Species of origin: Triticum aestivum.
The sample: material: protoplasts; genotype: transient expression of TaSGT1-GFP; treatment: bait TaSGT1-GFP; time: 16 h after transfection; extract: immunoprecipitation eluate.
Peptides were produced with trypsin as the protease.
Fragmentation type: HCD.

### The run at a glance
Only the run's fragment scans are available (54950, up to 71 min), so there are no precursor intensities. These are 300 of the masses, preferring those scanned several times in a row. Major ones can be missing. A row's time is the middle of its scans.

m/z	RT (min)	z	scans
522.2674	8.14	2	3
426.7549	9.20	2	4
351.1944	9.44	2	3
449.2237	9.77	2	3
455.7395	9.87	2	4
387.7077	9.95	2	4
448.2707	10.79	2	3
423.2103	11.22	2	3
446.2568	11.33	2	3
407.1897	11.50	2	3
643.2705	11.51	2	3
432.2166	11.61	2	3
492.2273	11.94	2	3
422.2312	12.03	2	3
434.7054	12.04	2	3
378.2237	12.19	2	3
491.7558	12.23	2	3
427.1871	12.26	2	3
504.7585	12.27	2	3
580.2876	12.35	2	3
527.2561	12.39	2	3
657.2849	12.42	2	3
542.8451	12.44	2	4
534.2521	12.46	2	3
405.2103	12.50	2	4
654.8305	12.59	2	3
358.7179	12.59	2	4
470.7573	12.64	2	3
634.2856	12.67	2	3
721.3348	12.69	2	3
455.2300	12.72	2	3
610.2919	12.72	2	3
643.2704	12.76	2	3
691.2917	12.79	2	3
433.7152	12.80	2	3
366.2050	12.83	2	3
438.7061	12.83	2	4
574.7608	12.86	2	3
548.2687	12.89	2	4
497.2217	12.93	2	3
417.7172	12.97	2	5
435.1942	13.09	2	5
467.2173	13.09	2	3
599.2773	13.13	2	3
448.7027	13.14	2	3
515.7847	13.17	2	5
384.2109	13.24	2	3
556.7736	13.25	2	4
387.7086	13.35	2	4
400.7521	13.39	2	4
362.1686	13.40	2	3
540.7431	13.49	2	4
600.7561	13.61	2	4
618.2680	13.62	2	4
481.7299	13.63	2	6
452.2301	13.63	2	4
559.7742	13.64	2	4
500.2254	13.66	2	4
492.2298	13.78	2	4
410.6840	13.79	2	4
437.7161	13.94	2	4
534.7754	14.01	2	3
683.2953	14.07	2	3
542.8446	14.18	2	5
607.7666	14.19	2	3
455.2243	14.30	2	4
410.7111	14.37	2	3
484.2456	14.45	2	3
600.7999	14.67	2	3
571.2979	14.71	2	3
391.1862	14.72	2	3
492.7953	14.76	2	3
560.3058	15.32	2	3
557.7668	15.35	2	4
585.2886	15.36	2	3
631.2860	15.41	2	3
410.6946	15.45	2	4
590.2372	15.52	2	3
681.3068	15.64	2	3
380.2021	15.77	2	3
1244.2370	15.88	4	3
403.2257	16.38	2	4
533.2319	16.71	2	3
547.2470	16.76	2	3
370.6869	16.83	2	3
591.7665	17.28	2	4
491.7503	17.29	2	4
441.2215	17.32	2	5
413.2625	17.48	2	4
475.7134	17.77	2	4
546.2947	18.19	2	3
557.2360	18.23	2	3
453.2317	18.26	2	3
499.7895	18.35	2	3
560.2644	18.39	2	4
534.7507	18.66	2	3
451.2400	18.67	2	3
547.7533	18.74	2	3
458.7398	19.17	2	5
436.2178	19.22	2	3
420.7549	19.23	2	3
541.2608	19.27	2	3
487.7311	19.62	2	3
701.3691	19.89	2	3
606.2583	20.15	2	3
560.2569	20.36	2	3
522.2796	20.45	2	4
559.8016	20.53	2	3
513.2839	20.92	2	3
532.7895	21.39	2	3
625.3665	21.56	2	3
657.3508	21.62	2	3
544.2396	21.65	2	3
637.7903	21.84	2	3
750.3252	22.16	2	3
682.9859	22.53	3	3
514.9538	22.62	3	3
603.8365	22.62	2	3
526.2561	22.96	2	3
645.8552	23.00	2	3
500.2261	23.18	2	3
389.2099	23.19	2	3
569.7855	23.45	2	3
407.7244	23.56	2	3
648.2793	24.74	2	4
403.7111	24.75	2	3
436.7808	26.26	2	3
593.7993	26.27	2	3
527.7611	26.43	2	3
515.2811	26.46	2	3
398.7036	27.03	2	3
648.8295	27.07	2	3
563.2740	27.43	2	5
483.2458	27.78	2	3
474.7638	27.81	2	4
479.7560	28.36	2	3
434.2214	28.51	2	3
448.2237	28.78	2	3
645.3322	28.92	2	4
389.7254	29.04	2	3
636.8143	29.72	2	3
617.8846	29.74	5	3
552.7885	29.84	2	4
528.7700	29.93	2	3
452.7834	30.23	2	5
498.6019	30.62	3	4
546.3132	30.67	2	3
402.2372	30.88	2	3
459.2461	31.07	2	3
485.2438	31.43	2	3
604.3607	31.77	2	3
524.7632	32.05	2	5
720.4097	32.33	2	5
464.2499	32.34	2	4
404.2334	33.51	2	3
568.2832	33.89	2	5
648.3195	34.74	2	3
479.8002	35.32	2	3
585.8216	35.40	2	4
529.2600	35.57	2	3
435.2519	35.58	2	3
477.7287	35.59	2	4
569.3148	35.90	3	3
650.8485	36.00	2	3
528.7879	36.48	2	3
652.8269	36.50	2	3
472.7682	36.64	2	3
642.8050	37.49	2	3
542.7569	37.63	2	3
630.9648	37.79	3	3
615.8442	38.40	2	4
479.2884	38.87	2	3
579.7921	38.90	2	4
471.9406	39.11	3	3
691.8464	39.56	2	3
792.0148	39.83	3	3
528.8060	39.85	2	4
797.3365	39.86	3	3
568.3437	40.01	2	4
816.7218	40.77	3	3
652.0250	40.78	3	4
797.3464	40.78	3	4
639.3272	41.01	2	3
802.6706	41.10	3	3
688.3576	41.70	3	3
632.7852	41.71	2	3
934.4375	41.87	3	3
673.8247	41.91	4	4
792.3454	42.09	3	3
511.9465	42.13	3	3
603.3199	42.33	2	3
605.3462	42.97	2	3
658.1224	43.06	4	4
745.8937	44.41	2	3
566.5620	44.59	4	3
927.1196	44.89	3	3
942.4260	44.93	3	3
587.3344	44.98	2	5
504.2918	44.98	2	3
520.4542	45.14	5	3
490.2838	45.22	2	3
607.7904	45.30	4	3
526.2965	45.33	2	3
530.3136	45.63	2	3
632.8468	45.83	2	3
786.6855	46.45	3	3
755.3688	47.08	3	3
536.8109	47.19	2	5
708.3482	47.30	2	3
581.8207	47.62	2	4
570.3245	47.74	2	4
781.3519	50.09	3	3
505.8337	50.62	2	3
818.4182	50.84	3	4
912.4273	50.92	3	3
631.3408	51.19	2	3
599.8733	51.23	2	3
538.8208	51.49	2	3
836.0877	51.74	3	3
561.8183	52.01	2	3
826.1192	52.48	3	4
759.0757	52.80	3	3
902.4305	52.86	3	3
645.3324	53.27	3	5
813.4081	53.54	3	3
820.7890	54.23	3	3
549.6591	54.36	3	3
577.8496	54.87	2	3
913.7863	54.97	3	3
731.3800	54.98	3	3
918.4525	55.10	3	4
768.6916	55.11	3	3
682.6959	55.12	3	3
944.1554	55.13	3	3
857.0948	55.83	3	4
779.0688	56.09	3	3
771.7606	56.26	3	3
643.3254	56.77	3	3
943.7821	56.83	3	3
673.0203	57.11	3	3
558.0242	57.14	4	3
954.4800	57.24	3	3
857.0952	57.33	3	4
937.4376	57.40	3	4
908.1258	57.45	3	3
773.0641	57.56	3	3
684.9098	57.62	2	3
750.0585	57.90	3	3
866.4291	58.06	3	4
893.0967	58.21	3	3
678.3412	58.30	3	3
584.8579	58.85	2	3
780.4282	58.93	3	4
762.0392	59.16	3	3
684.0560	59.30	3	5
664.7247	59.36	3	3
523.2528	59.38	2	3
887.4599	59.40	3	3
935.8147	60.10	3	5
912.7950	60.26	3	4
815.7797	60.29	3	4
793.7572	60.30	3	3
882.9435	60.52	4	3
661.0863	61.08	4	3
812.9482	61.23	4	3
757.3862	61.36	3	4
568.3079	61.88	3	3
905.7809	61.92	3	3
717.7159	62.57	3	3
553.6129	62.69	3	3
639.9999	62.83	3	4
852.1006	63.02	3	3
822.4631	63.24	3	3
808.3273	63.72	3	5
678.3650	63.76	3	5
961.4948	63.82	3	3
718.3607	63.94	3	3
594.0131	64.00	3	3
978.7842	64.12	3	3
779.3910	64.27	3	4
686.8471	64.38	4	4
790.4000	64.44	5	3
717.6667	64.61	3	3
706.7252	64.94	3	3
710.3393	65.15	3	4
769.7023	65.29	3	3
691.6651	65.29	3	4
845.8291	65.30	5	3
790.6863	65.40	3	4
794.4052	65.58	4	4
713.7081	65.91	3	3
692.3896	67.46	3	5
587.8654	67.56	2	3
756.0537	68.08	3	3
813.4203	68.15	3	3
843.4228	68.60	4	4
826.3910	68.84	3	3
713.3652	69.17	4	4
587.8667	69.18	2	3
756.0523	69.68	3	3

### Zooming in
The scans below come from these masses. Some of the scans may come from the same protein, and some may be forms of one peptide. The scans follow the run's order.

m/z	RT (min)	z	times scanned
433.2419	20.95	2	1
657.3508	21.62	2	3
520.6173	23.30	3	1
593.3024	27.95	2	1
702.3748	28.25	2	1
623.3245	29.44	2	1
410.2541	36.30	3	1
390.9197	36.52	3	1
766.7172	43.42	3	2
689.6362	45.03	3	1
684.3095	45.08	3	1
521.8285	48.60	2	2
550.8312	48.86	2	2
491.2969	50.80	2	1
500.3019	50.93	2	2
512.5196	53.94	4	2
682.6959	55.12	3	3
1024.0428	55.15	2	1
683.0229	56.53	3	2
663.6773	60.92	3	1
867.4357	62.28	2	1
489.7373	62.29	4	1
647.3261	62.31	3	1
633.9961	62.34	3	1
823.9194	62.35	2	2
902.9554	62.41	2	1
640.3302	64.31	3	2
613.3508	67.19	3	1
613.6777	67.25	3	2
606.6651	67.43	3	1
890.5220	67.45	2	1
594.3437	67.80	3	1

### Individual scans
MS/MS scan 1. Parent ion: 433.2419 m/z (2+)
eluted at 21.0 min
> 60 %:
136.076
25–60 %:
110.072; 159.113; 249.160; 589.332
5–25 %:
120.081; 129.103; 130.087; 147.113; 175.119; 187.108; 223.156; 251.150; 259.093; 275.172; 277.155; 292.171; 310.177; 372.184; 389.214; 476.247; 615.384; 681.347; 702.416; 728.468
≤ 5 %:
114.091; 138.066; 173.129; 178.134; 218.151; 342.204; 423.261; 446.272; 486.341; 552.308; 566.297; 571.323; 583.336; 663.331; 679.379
Assignments:
ion	m/z
y1	147.113
y2	218.151
y3	275.172
y4	389.214
y5	476.247
y6	589.332
y7	702.416
b2	277.155
y1-H2O	129.103
y1-NH3	130.087
y6-H2O	571.323
a2	249.160
immonium Y	136.076
Likeliest peptide: YLLSNGAK (99%)
Protein: Phosphoglycerate kinase, chloroplastic (P12782)

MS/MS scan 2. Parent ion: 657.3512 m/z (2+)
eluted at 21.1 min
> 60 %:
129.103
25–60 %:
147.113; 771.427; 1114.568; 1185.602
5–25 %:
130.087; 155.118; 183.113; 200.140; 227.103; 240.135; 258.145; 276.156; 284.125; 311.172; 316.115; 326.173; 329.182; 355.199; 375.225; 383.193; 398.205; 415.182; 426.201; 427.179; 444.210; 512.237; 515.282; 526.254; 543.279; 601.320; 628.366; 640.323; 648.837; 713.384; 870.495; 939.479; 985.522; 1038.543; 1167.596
Assignments:
ion	m/z
y1	147.113
y2	276.156
y3	375.225
y5	601.320
y7	771.427
y8	870.495
y9	985.522
y10	1114.568
y11	1185.602
b2	200.140
b3	329.182
b4	444.210
b5	543.279
b7	713.384
b9	939.479
b10	1038.543
b11	1167.596
y1-H2O	129.103
y1-NH3	130.087
y2-H2O	258.145
b2-NH3	183.113
b3-H2O	311.172
b4-H2O	426.201
b4-NH3	427.179
b5-NH3	526.254
a5	515.282
precursor-NH3++	648.837
PE internal	227.103
GPE internal	284.125
AED internal	316.115
PEV internal	326.173
GPEV internal	383.193
AEDV internal	415.182
Likeliest peptide: KAEDVIGPEVEK (99%)
Protein: Phosphoglycerate kinase, chloroplastic (P12782)

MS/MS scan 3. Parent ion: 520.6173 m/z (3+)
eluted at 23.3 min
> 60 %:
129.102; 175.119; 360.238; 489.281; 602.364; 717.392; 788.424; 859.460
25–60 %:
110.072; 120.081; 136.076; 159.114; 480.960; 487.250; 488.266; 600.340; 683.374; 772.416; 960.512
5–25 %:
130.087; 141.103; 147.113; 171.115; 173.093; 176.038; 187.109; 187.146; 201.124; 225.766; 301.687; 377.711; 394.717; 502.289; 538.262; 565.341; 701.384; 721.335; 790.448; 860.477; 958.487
Assignments:
ion	m/z
y1	175.119
y3	360.238
y4	489.281
y5	602.364
y5++	301.687
y6	717.392
y7	788.424
y7++	394.717
y8	859.460
y9	960.512
b5	487.250
b6	600.340
b7	701.384
b8	772.416
b10	958.487
b7-H2O	683.374
b8-H2O++	377.711
SV-CO internal	159.114
TA internal	173.093
SV internal	187.109
Likeliest peptide: KSVGDLTAADLEGKR (99%)
Protein: Phosphoglycerate kinase, chloroplastic (P12782)

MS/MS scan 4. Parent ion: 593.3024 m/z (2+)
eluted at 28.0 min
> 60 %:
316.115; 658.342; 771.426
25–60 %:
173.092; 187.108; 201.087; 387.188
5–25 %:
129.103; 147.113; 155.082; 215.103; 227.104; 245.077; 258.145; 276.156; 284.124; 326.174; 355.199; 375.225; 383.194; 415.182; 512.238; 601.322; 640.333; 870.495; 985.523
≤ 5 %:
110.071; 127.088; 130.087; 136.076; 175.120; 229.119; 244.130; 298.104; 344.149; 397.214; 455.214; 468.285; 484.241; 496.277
Against scan 2, the neutral mass is about 128.10 Da lighter. Recurring here: scan 2's y1, y2, y3, y5, y7, y8 and y9. Shifted by that mass: scan 2's b3 to 201.087 (b2 here), b4 to 316.115 (b3 here), b5 to 415.182 (b4 here).
Assignments:
ion	m/z
y1	147.113
y2	276.156
y3	375.225
y5	601.322
y6	658.342
y7	771.426
y8	870.495
y9	985.523
b2	201.087
b3	316.115
b4	415.182
y1-H2O	129.103
y1-NH3	130.087
y2-H2O	258.145
y6-H2O	640.333
b3-H2O	298.104
a2	173.092
a4	387.188
GP-CO internal	127.088
GP internal	155.082
DV-CO internal	187.108
DV internal	215.103
PE internal	227.104
EV internal	229.119
ED internal	245.077
GPE internal	284.124
PEV internal	326.174
EDV internal	344.149
GPEV internal	383.194
PEVE internal	455.214
Likeliest peptide: AEDVIGPEVEK (99%)
Protein: Phosphoglycerate kinase, chloroplastic (P12782)

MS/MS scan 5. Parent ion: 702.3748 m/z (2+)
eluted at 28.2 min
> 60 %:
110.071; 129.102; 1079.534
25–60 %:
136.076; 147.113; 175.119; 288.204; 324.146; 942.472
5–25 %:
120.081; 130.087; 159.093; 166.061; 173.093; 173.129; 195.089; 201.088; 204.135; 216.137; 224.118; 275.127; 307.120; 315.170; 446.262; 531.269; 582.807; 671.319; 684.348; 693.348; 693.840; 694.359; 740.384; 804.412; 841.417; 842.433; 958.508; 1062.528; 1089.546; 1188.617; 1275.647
Assignments:
ion	m/z
y1	147.113
y2	204.135
y4	446.262
y8	804.412
y11	1089.546
y12	1188.617
y13	1275.647
b2	216.137
y1-H2O	129.102
y1-NH3	130.087
y3-H2O	315.170
Likeliest peptide: KSVGDLTAADLEGK (99%)
Protein: Phosphoglycerate kinase, chloroplastic (P12782)

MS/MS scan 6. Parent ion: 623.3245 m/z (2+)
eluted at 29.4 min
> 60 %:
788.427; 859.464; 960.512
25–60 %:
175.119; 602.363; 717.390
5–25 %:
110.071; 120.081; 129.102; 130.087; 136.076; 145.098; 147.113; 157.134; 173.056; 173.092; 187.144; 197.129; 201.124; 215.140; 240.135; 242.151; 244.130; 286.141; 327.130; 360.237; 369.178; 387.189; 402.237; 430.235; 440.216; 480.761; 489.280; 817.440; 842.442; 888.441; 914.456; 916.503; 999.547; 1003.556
Relative to scan 3, this peptide measures about 314.20 Da lighter. Recurring here: that scan's y1, y3, y4, y5, y6, y7, y8 and y9. Shifted by that mass: scan 3's b5 to 173.056 (b2 here), b6 to 286.141 (b3 here), b7 to 387.189 (b4 here).
Assignments:
ion	m/z
y1	175.119
y3	360.237
y4	489.280
y5	602.363
y6	717.390
y7	788.427
y8	859.464
y8++	430.235
y9	960.512
y9++	480.761
b2	173.056
b3	286.141
b4	387.189
y8-NH3	842.442
b4-H2O	369.178
b5-H2O	440.216
TA-CO internal	145.098
TA internal	173.092
LT-CO internal	187.144
LT-H2O internal	197.129
LT internal	215.140
TAA internal	244.130
Likeliest peptide: GDLTAADLEGKR (99%)
Protein: Phosphoglycerate kinase, chloroplastic (P12782)

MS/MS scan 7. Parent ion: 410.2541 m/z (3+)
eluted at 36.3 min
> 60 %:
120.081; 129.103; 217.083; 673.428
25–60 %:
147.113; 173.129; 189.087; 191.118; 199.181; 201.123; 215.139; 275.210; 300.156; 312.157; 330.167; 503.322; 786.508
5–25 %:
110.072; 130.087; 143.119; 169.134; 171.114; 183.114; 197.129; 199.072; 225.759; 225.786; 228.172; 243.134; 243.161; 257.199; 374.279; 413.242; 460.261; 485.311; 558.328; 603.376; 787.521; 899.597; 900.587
Assignments:
ion	m/z
y1	147.113
y2	275.210
y3	374.279
y4	503.322
y6	673.428
y7	786.508
y8	899.597
b2	201.123
b3	330.167
y1-H2O	129.103
y1-NH3	130.087
y2-H2O	257.199
y4-H2O	485.311
y4-H2O++	243.161
b2-H2O	183.114
b3-H2O	312.157
a2	173.129
LG-CO internal	143.119
LG internal	171.114
SE-CO internal	189.087
SE-H2O internal	199.072
EL-CO internal	215.139
SE internal	217.083
VK internal	228.172
EL internal	243.134
GIE internal	300.156
ELLG internal	413.242
Likeliest peptide: LSELLGIEVKK (99%)
Protein: Phosphoglycerate kinase, chloroplastic (P12782)

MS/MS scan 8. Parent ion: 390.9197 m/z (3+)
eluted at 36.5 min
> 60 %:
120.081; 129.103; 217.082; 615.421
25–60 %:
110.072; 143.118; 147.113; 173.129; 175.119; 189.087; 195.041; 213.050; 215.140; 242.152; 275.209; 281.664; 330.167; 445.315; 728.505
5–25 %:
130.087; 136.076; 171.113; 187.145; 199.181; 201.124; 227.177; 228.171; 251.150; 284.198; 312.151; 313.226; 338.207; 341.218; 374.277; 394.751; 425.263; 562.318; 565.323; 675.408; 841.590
Assignments:
ion	m/z
y1	147.113
y2	275.209
y3	374.277
y4	445.315
y6	615.421
y7	728.505
y8	841.590
b2	201.124
b3	330.167
y1-H2O	129.103
y1-NH3	130.087
a2	173.129
GIA internal	242.152
LLG internal	284.198
GIAV internal	341.218
Likeliest peptide: LSELLGIAVKK (99%)
Protein: a variant or close relative of Phosphoglycerate kinase, chloroplastic (P12782)

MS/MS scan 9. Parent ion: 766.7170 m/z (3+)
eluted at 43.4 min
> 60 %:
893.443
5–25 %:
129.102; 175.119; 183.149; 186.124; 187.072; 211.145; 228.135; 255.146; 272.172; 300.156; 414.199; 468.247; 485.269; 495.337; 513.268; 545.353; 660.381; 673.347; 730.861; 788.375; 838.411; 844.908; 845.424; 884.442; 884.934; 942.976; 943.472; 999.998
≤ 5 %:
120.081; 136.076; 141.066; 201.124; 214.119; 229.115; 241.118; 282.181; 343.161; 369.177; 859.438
Assignments:
ion	m/z
y1	175.119
y4	545.353
y5	660.381
y11++	673.347
y12++	730.861
y13++	788.375
y14++	844.908
y15++	893.443
y16++	942.976
y17++	999.998
b2	187.072
b3	300.156
b4	414.199
b5	513.268
y15-H2O++	884.442
y15-NH3++	884.934
PL-CO internal	183.149
NV-CO internal	186.124
PL internal	211.145
NV internal	214.119
LN internal	228.135
DLN internal	343.161
y16++ iso1	943.472
Likeliest peptide: ADLNVPLDDNQNITDDTRIR (99%)
Protein: Phosphoglycerate kinase, chloroplastic (P12782)

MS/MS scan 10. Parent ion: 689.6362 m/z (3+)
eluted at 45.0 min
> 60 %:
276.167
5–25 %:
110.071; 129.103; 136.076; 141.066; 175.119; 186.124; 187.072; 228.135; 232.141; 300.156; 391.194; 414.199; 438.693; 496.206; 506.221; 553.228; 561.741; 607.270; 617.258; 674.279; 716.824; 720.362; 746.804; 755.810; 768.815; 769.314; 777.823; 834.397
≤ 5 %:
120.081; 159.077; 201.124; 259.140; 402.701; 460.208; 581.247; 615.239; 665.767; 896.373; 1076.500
Relative to scan 9, this peptide measures about 231.24 Da lighter. Recurring here: that scan's b2, b3, b4 and y1. Moved by the same mass, divided by the ion's charge: scan 9's y15++ to 777.823 (y13++ here).
Assignments:
ion	m/z
y1	175.119
y2	276.167
y3	391.194
y4	506.221
y5	607.270
y7	834.397
y9	1076.500
y13++	777.823
b2	187.072
b3	300.156
b4	414.199
y2-NH3	259.140
y13-H2O++	768.815
y13-NH3++	769.314
a2	159.077
LN internal	228.135
Likeliest peptide: ADLNVPLDDNQNITDDTR and a potassium ion in place of a proton (+37.956 Da), position not fixed by the fragments (90%)
Protein: Phosphoglycerate kinase, chloroplastic (P12782)

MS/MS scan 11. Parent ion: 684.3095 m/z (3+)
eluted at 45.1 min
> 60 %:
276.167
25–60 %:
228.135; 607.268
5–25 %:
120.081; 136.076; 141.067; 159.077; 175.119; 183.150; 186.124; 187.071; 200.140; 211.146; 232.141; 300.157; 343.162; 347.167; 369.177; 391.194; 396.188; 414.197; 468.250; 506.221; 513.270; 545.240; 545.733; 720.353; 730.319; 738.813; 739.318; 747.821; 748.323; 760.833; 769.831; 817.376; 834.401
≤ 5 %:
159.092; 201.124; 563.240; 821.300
Compared with scan 10, the neutral mass is about 15.98 Da lighter. The peaks in common include scan 10's b3, b4, y1, y2, y3, y4, y5 and y7.
Assignments:
ion	m/z
y1	175.119
y2	276.167
y3	391.194
y4	506.221
y5	607.268
y6	720.353
y7	834.401
b2	187.071
b3	300.157
b4	414.197
b5	513.270
y7-NH3	817.376
y13-H2O++	760.833
b4-H2O	396.188
a2	159.077
PL-CO internal	183.150
LN-CO internal	200.140
PL internal	211.146
LN internal	228.135
DLN internal	343.162
Likeliest peptide: ADLNVPLDDNQNITDDTR with a sodium ion in place of a proton (+21.982 Da) (unlocalised) (90%)
Protein: Phosphoglycerate kinase, chloroplastic (P12782)

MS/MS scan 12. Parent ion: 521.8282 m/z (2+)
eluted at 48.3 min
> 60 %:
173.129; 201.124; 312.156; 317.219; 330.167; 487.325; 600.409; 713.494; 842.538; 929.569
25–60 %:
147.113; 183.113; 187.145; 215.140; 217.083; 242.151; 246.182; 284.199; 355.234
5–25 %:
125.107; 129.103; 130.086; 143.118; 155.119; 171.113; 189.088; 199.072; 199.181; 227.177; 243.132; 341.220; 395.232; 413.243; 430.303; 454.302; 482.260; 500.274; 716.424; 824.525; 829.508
Relative to scan 8, the neutral mass is about 128.10 Da lighter. The peaks in common include that scan's b2, b3 and y1. Moved by the same mass: scan 8's y3 to 246.182 (y2 here), y4 to 317.219 (y3 here), y6 to 487.325 (y5 here), y7 to 600.409 (y6 here), y8 to 713.494 (y7 here).
Assignments:
ion	m/z
y1	147.113
y2	246.182
y3	317.219
y4	430.303
y5	487.325
y6	600.409
y7	713.494
y8	842.538
y9	929.569
b2	201.124
b3	330.167
y1-H2O	129.103
y1-NH3	130.086
y8-H2O	824.525
b2-H2O	183.113
b3-H2O	312.156
a2	173.129
LG-CO internal	143.118
LG internal	171.113
SE-CO internal	189.088
SE-H2O internal	199.072
LL-CO internal	199.181
EL-CO internal	215.140
SE internal	217.083
LL internal	227.177
GIA internal	242.151
EL internal	243.132
LLG internal	284.199
GIAV internal	341.220
LGIA internal	355.234
ELLG internal	413.243
Likeliest peptide: LSELLGIAVK (99%)
Protein: a variant or close relative of Phosphoglycerate kinase, chloroplastic (P12782)

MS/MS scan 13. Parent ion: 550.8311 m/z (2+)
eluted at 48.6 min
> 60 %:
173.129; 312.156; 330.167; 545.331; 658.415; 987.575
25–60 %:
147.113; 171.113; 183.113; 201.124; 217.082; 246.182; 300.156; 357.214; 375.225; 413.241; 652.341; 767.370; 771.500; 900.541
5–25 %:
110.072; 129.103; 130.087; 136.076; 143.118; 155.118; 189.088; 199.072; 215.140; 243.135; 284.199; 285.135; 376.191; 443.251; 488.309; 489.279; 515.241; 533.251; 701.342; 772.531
Assignments:
ion	m/z
y1	147.113
y2	246.182
y3	375.225
y4	488.309
y5	545.331
y6	658.415
y7	771.500
y8	900.541
y9	987.575
b2	201.124
b3	330.167
b4	443.251
y1-H2O	129.103
y1-NH3	130.087
y3-H2O	357.214
b2-H2O	183.113
b3-H2O	312.156
a2	173.129
LG-CO internal	143.118
LG internal	171.113
SE-CO internal	189.088
SE-H2O internal	199.072
EL-CO internal	215.140
SE internal	217.082
EL internal	243.135
LLG internal	284.199
GIE internal	300.156
ELLG internal	413.241
Likeliest peptide: LSELLGIEVK (50%); or LSELLGLEVK (50%)
Leucine and isoleucine cannot be told apart here.
Protein: Phosphoglycerate kinase, chloroplastic (P12782)

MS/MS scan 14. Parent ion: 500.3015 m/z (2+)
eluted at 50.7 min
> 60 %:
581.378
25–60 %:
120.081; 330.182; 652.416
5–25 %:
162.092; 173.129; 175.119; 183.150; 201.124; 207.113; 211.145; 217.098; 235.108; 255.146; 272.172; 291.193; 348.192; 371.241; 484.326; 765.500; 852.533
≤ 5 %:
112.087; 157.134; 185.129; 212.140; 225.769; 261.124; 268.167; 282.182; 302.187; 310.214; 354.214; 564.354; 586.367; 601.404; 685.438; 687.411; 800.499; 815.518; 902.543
Assignments:
ion	m/z
y1	175.119
y2	272.172
y3	371.241
y4	484.326
y5	581.378
y5++	291.193
y6	652.416
y7	765.500
y8	852.533
b2	235.108
b3	348.192
y2-NH3	255.146
y3-NH3	354.214
y5-NH3	564.354
b2-H2O	217.098
b3-H2O	330.182
a2	207.113
LA-CO internal	157.134
SL-CO internal	173.129
PL-CO internal	183.150
LA internal	185.129
SL internal	201.124
PL internal	211.145
LAP internal	282.182
PLV internal	310.214
immonium R-NH3	112.087
immonium F	120.081
Likeliest peptide: FSLAPLVPR (99%)
Protein: Phosphoglycerate kinase, chloroplastic (P12782)

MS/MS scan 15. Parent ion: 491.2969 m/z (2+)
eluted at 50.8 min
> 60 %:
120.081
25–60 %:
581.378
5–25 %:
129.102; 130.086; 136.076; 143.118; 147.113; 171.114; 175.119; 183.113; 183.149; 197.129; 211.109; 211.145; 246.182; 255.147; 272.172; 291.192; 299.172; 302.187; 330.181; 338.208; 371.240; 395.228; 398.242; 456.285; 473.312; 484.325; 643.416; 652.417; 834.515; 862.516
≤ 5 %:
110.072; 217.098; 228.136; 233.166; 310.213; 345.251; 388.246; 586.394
Against scan 14, the neutral mass is about 18.01 Da lighter. The peaks in common include scan 14's y1, y2, y3, y4, y5, y5++ and y6. Moved by the same mass: scan 14's b2 to 217.098, b3 to 330.181, y8 to 834.515.
Assignments:
ion	m/z
y1	175.119
y2	272.172
y3	371.240
y4	484.325
y5	581.378
y5++	291.192
y6	652.417
y8	834.515
b2	217.098
b3	330.181
y2-NH3	255.147
a3	302.187
S(-h2o)L internal	183.113
PL-CO internal	183.149
VP internal	197.129
PL internal	211.145
PLV internal	310.213
immonium F	120.081
Likeliest peptide: FS(-h2o)LAPLVPR (90%)
Protein: Phosphoglycerate kinase, chloroplastic (P12782)

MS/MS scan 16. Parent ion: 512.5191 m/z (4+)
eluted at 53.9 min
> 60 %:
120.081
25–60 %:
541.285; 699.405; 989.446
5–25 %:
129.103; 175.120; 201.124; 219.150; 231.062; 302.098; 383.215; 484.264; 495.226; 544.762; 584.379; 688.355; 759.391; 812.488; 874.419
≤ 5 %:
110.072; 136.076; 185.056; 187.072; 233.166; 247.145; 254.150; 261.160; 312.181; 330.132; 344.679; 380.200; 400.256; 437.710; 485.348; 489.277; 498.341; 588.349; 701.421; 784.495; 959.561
Assignments:
ion	m/z
y1	175.120
y2	312.181
y3	383.215
y4	484.264
y5	541.285
y6	688.355
y6++	344.679
y7	759.391
y7++	380.200
y8	874.419
y8++	437.710
y9	989.446
y9++	495.226
y10++	544.762
b4	400.256
b6	584.379
b7	699.405
b8	812.488
b9	959.561
a8	784.495
AD internal	187.072
SL internal	201.124
FV-CO internal	219.150
N(deam)D internal	231.062
LF-CO internal	233.166
FV internal	247.145
LF internal	261.160
N(deam)DA internal	302.098
VN(deam)D internal	330.132
immonium H	110.072
immonium F	120.081
Likeliest peptide: KLASLADLFVN(deam)DAFGTAHR (99%)
Protein: Phosphoglycerate kinase, chloroplastic (P12782)

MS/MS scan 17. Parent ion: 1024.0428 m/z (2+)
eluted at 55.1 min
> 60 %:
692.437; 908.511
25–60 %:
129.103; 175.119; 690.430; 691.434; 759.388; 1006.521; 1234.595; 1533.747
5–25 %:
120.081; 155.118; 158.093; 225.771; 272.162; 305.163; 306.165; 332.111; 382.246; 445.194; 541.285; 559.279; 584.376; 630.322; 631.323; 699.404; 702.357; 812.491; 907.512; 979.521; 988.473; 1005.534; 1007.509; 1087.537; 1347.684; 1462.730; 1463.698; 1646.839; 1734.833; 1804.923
Assignments:
ion	m/z
y1	175.119
y5	541.285
y7	759.388
y9	988.473
y10	1087.537
y11	1234.595
y12	1347.684
y13	1462.730
y14	1533.747
y15	1646.839
y17	1804.923
b6	584.376
b7	699.404
b8	812.491
y1-NH3	158.093
b4-H2O	382.246
LAS internal	272.162
immonium F	120.081
Likeliest peptide: KLASLADLFVNDAFGTAHR isolated at M+1 (99%)
Protein: Phosphoglycerate kinase, chloroplastic (P12782)

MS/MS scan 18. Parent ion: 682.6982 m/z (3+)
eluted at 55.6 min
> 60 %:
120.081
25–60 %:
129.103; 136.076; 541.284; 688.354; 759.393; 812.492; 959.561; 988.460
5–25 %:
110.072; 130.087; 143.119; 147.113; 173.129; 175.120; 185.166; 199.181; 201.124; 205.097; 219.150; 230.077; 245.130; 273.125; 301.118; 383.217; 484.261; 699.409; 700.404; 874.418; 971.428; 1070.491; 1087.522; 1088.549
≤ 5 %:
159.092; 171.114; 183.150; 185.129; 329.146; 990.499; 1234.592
Against scan 16, the neutral mass is about 0.97 Da lighter. Shared peaks include that scan's b9, y1, y3, y4, y5, y6, y7 and y8. Shifted by that mass: scan 16's y9 to 988.460.
Assignments:
ion	m/z
y1	175.120
y3	383.217
y4	484.261
y5	541.284
y6	688.354
y7	759.393
y8	874.418
y9	988.460
y10	1087.522
y11	1234.592
b7	699.409
b8	812.492
b9	959.561
y9-NH3	971.428
y10-NH3	1070.491
SL-CO internal	173.129
LA internal	185.129
SL internal	201.124
FG internal	205.097
ND internal	230.077
VND internal	329.146
immonium H	110.072
immonium F	120.081
Likeliest peptide: KLASLADLFVNDAFGTAHR (99%)
Protein: Phosphoglycerate kinase, chloroplastic (P12782)

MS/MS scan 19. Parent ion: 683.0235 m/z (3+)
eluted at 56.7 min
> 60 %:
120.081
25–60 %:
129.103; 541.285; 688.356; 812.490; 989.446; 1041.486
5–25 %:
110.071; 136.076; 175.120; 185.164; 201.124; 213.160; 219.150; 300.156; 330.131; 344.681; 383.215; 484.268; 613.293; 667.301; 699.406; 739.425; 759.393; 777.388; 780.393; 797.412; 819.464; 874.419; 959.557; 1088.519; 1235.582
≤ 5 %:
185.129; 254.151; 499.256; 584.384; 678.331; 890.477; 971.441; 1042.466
Same neutral mass as scan 16, at another charge, but 3 min later. Recurring here: that scan's y3, y4, y5, y6, y6++, y7, y8 and y9.
Assignments:
ion	m/z
y1	175.120
y3	383.215
y4	484.268
y5	541.285
y6	688.356
y6++	344.681
y7	759.393
y8	874.419
y9	989.446
y10	1088.519
y11	1235.582
b6	584.384
b7	699.406
b8	812.490
b9	959.557
y9-H2O	971.441
LA internal	185.129
SL internal	201.124
LAD internal	300.156
VN(deam)D internal	330.131
immonium H	110.071
immonium F	120.081
Likeliest peptide: KLASLADLFVN(deam)DAFGTAHR (99%)
Protein: Phosphoglycerate kinase, chloroplastic (P12782)

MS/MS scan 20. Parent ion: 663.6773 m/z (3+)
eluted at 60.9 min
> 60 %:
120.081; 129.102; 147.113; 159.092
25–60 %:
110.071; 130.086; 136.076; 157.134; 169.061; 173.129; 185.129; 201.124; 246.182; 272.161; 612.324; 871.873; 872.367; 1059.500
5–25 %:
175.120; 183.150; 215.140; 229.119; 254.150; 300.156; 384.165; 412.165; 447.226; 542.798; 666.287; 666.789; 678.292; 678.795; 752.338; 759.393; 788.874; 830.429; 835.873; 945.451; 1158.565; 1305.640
Assignments:
ion	m/z
y6	612.324
y7	759.393
y8	830.429
y9	945.451
y10	1059.500
y11	1158.565
y12	1305.640
b2	185.129
b3	272.161
b3-H2O	254.150
a2	157.134
LAD internal	300.156
ADLF internal	447.226
immonium H	110.071
immonium F	120.081
Likeliest peptide: LASLADLFVNDAFGTAHRA (99%)
Protein: Phosphoglycerate kinase, chloroplastic (P12782)

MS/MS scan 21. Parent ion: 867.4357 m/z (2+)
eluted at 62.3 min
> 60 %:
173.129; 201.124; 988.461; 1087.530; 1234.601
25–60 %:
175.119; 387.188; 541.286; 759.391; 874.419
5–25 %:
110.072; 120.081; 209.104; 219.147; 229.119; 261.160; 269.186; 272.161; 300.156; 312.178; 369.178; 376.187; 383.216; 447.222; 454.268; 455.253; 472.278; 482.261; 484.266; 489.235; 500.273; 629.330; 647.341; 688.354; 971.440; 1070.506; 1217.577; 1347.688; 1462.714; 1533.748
Against scan 18, this peptide measures about 312.22 Da lighter. The peaks in common include scan 18's y4, y5, y6, y7, y8, y9, y10 and y11. Moved by the same mass: that scan's b7 to 387.188 (b4 here), b8 to 500.273 (b5 here), b9 to 647.341 (b6 here).
Assignments:
ion	m/z
y1	175.119
y2	312.178
y3	383.216
y4	484.266
y5	541.286
y6	688.354
y7	759.391
y8	874.419
y9	988.461
y10	1087.530
y11	1234.601
y12	1347.688
y13	1462.714
y14	1533.748
b2	201.124
b3	272.161
b4	387.188
b5	500.273
b6	647.341
y9-NH3	971.440
y10-NH3	1070.506
y11-NH3	1217.577
b4-H2O	369.178
b5-H2O	482.261
b6-H2O	629.330
a2	173.129
a5	472.278
AH internal	209.104
DL internal	229.119
LF internal	261.160
LAD internal	300.156
DLF internal	376.187
ADLF internal	447.222
immonium H	110.072
immonium F	120.081
Likeliest peptide: SLADLFVNDAFGTAHR (99%)
Protein: Phosphoglycerate kinase, chloroplastic (P12782)

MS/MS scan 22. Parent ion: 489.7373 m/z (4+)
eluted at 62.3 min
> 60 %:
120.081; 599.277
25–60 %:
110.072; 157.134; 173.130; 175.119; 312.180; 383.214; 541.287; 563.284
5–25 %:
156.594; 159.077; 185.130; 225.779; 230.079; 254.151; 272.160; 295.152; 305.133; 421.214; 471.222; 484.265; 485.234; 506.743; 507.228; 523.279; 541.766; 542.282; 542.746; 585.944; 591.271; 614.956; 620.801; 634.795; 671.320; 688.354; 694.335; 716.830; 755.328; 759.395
Against scan 18, the neutral mass is about 90.15 Da lighter. The peaks in common include scan 18's y1, y3, y4, y5, y6 and y7.
Assignments:
ion	m/z
y1	175.119
y2	312.180
y2++	156.594
y3	383.214
y4	484.265
y5	541.287
y6	688.354
y7	759.395
y16+++	591.271
y17+++	614.956
b2	185.130
b3	272.160
y2-NH3	295.152
y5-H2O	523.279
y6-NH3	671.320
b3-H2O	254.151
a2	157.134
precursor-H2O++++	485.234
AS internal	159.077
ND internal	230.079
immonium H	110.072
immonium F	120.081
Likeliest peptide: LASLADLFVNDAFGTAHR with a calcium ion in place of two protons (+37.947 Da); the site is not settled (90%)
Protein: Phosphoglycerate kinase, chloroplastic (P12782)

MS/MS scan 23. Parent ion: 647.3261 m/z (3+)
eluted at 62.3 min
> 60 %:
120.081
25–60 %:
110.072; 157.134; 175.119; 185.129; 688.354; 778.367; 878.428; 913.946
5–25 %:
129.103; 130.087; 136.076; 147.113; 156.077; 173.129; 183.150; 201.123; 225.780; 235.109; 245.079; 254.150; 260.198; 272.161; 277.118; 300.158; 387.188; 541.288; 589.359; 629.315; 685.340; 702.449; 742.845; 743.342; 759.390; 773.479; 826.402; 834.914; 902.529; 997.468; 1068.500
Relative to scan 22, the neutral mass is about 15.96 Da lighter. Recurring here: that scan's b2, b3, y1, y5, y6 and y7.
Assignments:
ion	m/z
y1	175.119
y5	541.288
y6	688.354
y7	759.390
y12++	685.340
y13++	742.845
y14++	778.367
y15++	834.914
y16++	878.428
y17++	913.946
b2	185.129
b3	272.161
y15-NH3++	826.402
b3-H2O	254.150
a2	157.134
SL-CO internal	173.129
SL internal	201.123
LAD internal	300.158
SLAD internal	387.188
immonium H	110.072
immonium F	120.081
y13++ iso1	743.342
Likeliest peptide: LASLADLFVNDAFGTAHR + a sodium ion in place of a proton (+21.982 Da) (site open) (90%)
Protein: Phosphoglycerate kinase, chloroplastic (P12782)

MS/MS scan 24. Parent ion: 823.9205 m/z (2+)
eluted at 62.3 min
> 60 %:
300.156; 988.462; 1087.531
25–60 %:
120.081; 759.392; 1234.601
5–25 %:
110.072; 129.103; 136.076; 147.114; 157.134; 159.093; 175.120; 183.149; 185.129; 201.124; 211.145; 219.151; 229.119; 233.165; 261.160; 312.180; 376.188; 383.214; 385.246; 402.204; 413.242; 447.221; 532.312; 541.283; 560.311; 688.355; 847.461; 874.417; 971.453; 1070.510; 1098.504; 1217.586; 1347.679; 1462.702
Against scan 21, this peptide measures about 87.03 Da lighter. Shared peaks include that scan's y6, y7, y8, y9, y10, y11, y12 and y13. Moved by the same mass: scan 21's b3 to 185.129 (b2 here), b4 to 300.156 (b3 here), b5 to 413.242 (b4 here), b6 to 560.311 (b5 here).
Assignments:
ion	m/z
y1	175.120
y2	312.180
y3	383.214
y5	541.283
y6	688.355
y7	759.392
y8	874.417
y9	988.462
y10	1087.531
y11	1234.601
y12	1347.679
y13	1462.702
b2	185.129
b3	300.156
b4	413.242
b5	560.311
y10-NH3	1070.510
a2	157.134
a4	385.246
a5	532.312
DL-CO internal	201.124
DL internal	229.119
LF-CO internal	233.165
LF internal	261.160
DLF internal	376.188
immonium H	110.072
immonium F	120.081
Likeliest peptide: LADLFVNDAFGTAHR (99%)
Protein: Phosphoglycerate kinase, chloroplastic (P12782)

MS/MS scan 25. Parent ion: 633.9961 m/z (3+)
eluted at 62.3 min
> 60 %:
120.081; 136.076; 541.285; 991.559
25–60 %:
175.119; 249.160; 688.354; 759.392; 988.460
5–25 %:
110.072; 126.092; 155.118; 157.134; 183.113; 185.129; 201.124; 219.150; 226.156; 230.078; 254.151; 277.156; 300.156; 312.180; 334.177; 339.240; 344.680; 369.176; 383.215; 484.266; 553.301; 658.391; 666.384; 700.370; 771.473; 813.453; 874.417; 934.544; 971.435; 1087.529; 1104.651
Compared with scan 23, this peptide measures about 39.99 Da lighter. The peaks in common include that scan's b2, y1, y5, y6 and y7.
Assignments:
ion	m/z
y1	175.119
y2	312.180
y3	383.215
y4	484.266
y5	541.285
y6	688.354
y6++	344.680
y7	759.392
y8	874.417
y9	988.460
y10	1087.529
b2	185.129
b6	553.301
b7	666.384
b8	813.453
y9-NH3	971.435
b3-H2O	254.151
a2	157.134
SL-H2O internal	183.113
SL internal	201.124
ND internal	230.078
SLAD(-h2o) internal	369.176
immonium H	110.072
immonium F	120.081
Likeliest peptide: LASLAD(-h2o)LFVNDAFGTAHR (60%); or LAS(-h2o)LADLFVNDAFGTAHR (25%)
Positional isomers that this scan does not fully resolve.
Protein: Phosphoglycerate kinase, chloroplastic (P12782)

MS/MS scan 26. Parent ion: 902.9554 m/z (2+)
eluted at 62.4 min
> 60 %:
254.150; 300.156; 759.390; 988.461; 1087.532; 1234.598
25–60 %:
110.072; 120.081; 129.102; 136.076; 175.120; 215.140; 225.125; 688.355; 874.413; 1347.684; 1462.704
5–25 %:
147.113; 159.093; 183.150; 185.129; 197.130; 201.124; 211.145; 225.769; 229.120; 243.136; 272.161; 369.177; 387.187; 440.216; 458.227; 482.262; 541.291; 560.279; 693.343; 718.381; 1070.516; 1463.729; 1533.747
Relative to scan 21, the neutral mass is about 71.04 Da heavier. Recurring here: scan 21's y7, y8, y9, y10, y11, y12, y13 and y14. Shifted by that mass: scan 21's b2 to 272.161 (b3 here), b4 to 458.227 (b5 here), b6 to 718.381 (b7 here).
Assignments:
ion	m/z
y1	175.120
y5	541.291
y6	688.355
y7	759.390
y8	874.413
y9	988.461
y10	1087.532
y11	1234.598
y12	1347.684
y13	1462.704
y14	1533.747
b3	272.161
b5	458.227
b7	718.381
b3-H2O	254.150
b5-H2O	440.216
LA internal	185.129
SL internal	201.124
DL internal	229.120
LAD internal	300.156
SLAD internal	387.187
immonium H	110.072
immonium F	120.081
Likeliest peptide: ASLADLFVNDAFGTAHR (99%)
Protein: Phosphoglycerate kinase, chloroplastic (P12782)

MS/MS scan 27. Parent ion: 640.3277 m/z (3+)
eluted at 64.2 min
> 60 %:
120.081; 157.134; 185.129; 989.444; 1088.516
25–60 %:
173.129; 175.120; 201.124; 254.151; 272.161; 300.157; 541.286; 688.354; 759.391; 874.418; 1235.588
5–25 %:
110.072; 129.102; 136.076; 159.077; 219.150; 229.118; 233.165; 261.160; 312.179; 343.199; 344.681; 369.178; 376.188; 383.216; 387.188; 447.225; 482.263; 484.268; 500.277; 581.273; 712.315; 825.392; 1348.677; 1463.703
Relative to scan 16, this peptide measures about 128.09 Da lighter. Shared peaks include scan 16's y3, y4, y5, y6, y6++, y7, y8 and y9.
Assignments:
ion	m/z
y1	175.120
y2	312.179
y3	383.216
y4	484.268
y5	541.286
y6	688.354
y6++	344.681
y7	759.391
y8	874.418
y9	989.444
y10	1088.516
y11	1235.588
y12	1348.677
y13	1463.703
b2	185.129
b3	272.161
b3-H2O	254.151
a2	157.134
AS internal	159.077
SL-CO internal	173.129
SL internal	201.124
DL internal	229.118
LF-CO internal	233.165
LF internal	261.160
LAD internal	300.157
ASLA internal	343.199
DLF internal	376.188
SLAD internal	387.188
ADLF internal	447.225
immonium H	110.072
immonium F	120.081
Likeliest peptide: LASLADLFVN(deam)DAFGTAHR (99%)
Protein: Phosphoglycerate kinase, chloroplastic (P12782)

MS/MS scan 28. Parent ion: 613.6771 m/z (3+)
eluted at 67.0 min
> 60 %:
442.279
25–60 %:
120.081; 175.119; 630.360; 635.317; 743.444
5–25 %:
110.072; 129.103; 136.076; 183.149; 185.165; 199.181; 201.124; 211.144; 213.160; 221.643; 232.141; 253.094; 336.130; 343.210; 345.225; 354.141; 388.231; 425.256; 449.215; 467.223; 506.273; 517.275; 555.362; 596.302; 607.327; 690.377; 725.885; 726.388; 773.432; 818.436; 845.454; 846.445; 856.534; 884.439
Assignments:
ion	m/z
y1	175.119
y3	388.231
y4	517.275
y5	630.360
y6	743.444
y7	856.534
b2	213.160
b9	884.439
a2	185.165
Likeliest peptide: LVADLEN(deam)GAVLLLENVR (90%)
Protein: a variant or close relative of Phosphoglycerate kinase, chloroplastic (P12782)

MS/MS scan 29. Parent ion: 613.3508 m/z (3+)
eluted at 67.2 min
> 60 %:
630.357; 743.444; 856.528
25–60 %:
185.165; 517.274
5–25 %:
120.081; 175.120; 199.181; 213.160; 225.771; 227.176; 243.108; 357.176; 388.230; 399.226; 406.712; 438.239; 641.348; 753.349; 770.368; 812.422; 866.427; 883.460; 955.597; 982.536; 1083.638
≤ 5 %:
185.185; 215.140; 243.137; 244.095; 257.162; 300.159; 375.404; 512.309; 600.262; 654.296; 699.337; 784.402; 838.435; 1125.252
Compared with scan 28, the neutral mass is about 0.98 Da lighter. Shared peaks include that scan's b2, y1, y3, y4, y5, y6 and y7. Moved by the same mass: that scan's b9 to 883.460.
Assignments:
ion	m/z
y1	175.120
y3	388.230
y4	517.274
y5	630.357
y6	743.444
y7	856.528
y8	955.597
y10	1083.638
b2	213.160
b4	399.226
b5	512.309
b6	641.348
b8	812.422
b9	883.460
b10	982.536
y2-NH3	257.162
b9-NH3	866.427
a2	185.165
LL-CO internal	199.181
LE-CO internal	215.140
LL internal	227.176
NGA internal	243.108
LE internal	243.137
EN internal	244.095
ADL internal	300.159
LEN internal	357.176
Likeliest peptide: LVADLENGAVLLLENVR (99%)
Protein: a variant or close relative of Phosphoglycerate kinase, chloroplastic (P12782)

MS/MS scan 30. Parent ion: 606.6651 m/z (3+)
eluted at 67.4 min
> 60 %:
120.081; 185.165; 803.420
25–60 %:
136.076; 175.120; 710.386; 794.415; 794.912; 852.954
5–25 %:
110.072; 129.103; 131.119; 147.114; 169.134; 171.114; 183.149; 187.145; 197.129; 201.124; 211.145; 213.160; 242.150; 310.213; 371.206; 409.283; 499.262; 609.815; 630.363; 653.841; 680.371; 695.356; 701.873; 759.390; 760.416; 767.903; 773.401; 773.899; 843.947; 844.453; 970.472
Assignments: -
Likeliest peptide: unidentified

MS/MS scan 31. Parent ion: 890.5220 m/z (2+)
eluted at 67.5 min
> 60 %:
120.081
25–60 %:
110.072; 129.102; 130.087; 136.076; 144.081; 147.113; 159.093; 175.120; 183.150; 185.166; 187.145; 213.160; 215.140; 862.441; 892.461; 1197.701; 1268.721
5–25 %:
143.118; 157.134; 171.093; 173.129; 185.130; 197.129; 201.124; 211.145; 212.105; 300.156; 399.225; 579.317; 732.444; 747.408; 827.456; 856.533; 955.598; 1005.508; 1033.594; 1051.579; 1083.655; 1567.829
Assignments:
ion	m/z
y1	175.120
y7	856.533
y8	955.598
y10	1083.655
y11	1197.701
b2	213.160
b4	399.225
a2	185.166
ADL internal	300.156
Likeliest peptide: LVADLANGAVLLLENVR (99%)
Protein: Phosphoglycerate kinase, chloroplastic (P12782)

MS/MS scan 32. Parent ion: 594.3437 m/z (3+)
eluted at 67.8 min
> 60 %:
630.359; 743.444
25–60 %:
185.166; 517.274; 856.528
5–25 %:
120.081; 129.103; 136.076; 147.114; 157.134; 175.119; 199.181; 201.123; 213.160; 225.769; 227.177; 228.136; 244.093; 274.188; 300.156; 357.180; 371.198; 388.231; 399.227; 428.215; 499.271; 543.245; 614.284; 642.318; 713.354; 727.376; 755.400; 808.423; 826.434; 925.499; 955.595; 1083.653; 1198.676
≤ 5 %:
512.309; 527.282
Relative to scan 31, this peptide measures about 0.98 Da heavier. Shared peaks include scan 31's b2, b4, y1, y7, y8 and y10. Moved by the same mass: that scan's y11 to 1198.676.
Assignments:
ion	m/z
y1	175.119
y2	274.188
y3	388.231
y4	517.274
y5	630.359
y6	743.444
y7	856.528
y8	955.595
y10	1083.653
y11	1198.676
b2	213.160
b4	399.227
b5	512.309
b8	755.400
b9	826.434
b10	925.499
b9-H2O	808.423
a2	185.166
LL-CO internal	199.181
LL internal	227.177
GAV internal	228.136
EN internal	244.093
ADL internal	300.156
LEN internal	357.180
Likeliest peptide: LVADLAN(deam)GAVLLLENVR (98%)
Protein: Phosphoglycerate kinase, chloroplastic (P12782)

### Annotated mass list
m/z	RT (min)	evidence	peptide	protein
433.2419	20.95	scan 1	YLLSNGAK	Phosphoglycerate kinase, chloroplastic (P12782)
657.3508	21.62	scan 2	KAEDVIGPEVEK	Phosphoglycerate kinase, chloroplastic (P12782)
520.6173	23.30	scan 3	KSVGDLTAADLEGKR	Phosphoglycerate kinase, chloroplastic (P12782)
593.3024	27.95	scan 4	AEDVIGPEVEK	Phosphoglycerate kinase, chloroplastic (P12782)
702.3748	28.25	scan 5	KSVGDLTAADLEGK	Phosphoglycerate kinase, chloroplastic (P12782)
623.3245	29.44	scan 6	GDLTAADLEGKR	Phosphoglycerate kinase, chloroplastic (P12782)
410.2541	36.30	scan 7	LSELLGIEVKK	Phosphoglycerate kinase, chloroplastic (P12782)
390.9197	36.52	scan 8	LSELLGIAVKK	a variant or close relative of Phosphoglycerate kinase, chloroplastic (P12782)
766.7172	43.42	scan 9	ADLNVPLDDNQNITDDTRIR	Phosphoglycerate kinase, chloroplastic (P12782)
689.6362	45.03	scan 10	ADLNVPLDDNQNITDDTR and a potassium ion in place of a proton (+37.956 Da), position not fixed by the fragments	Phosphoglycerate kinase, chloroplastic (P12782)
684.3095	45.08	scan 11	ADLNVPLDDNQNITDDTR with a sodium ion in place of a proton (+21.982 Da) (unlocalised)	Phosphoglycerate kinase, chloroplastic (P12782)
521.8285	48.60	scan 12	LSELLGIAVK	a variant or close relative of Phosphoglycerate kinase, chloroplastic (P12782)
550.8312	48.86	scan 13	LSELLGIEVK (I or L uncertain)	Phosphoglycerate kinase, chloroplastic (P12782)
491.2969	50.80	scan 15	FS(-h2o)LAPLVPR	Phosphoglycerate kinase, chloroplastic (P12782)
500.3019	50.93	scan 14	FSLAPLVPR	Phosphoglycerate kinase, chloroplastic (P12782)
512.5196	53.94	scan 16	KLASLADLFVN(deam)DAFGTAHR	Phosphoglycerate kinase, chloroplastic (P12782)
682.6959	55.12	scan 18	KLASLADLFVNDAFGTAHR	Phosphoglycerate kinase, chloroplastic (P12782)
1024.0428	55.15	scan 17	KLASLADLFVNDAFGTAHR isolated at M+1	Phosphoglycerate kinase, chloroplastic (P12782)
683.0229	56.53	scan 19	KLASLADLFVN(deam)DAFGTAHR	Phosphoglycerate kinase, chloroplastic (P12782)
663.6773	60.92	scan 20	LASLADLFVNDAFGTAHRA	Phosphoglycerate kinase, chloroplastic (P12782)
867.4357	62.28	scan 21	SLADLFVNDAFGTAHR	Phosphoglycerate kinase, chloroplastic (P12782)
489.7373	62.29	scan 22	LASLADLFVNDAFGTAHR and a calcium ion in place of two protons (+37.947 Da), position not fixed by the fragments	Phosphoglycerate kinase, chloroplastic (P12782)
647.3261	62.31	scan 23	LASLADLFVNDAFGTAHR + a sodium ion in place of a proton (+21.982 Da) (site open)	Phosphoglycerate kinase, chloroplastic (P12782)
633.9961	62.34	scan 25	LASLAD(-h2o)LFVNDAFGTAHR (site uncertain)	Phosphoglycerate kinase, chloroplastic (P12782)
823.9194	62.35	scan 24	LADLFVNDAFGTAHR	Phosphoglycerate kinase, chloroplastic (P12782)
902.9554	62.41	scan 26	ASLADLFVNDAFGTAHR	Phosphoglycerate kinase, chloroplastic (P12782)
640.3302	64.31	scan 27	LASLADLFVN(deam)DAFGTAHR	Phosphoglycerate kinase, chloroplastic (P12782)
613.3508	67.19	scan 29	LVADLENGAVLLLENVR	a variant or close relative of Phosphoglycerate kinase, chloroplastic (P12782)
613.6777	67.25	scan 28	LVADLEN(deam)GAVLLLENVR	a variant or close relative of Phosphoglycerate kinase, chloroplastic (P12782)
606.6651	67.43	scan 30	unassigned	-
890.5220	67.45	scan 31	LVADLANGAVLLLENVR	Phosphoglycerate kinase, chloroplastic (P12782)
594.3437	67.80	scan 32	LVADLAN(deam)GAVLLLENVR	Phosphoglycerate kinase, chloroplastic (P12782)

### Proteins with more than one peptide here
- Scans 1, 2, 3, 4, 5, 6, 7, 8, 9, 10, 11, 12, 13, 14, 15, 16, 17, 18, 19, 20, 21, 22, 23, 24, 25, 26, 27, 28, 29, 31 and 32: 21 peptides of Phosphoglycerate kinase, chloroplastic (P12782) or of its close relatives.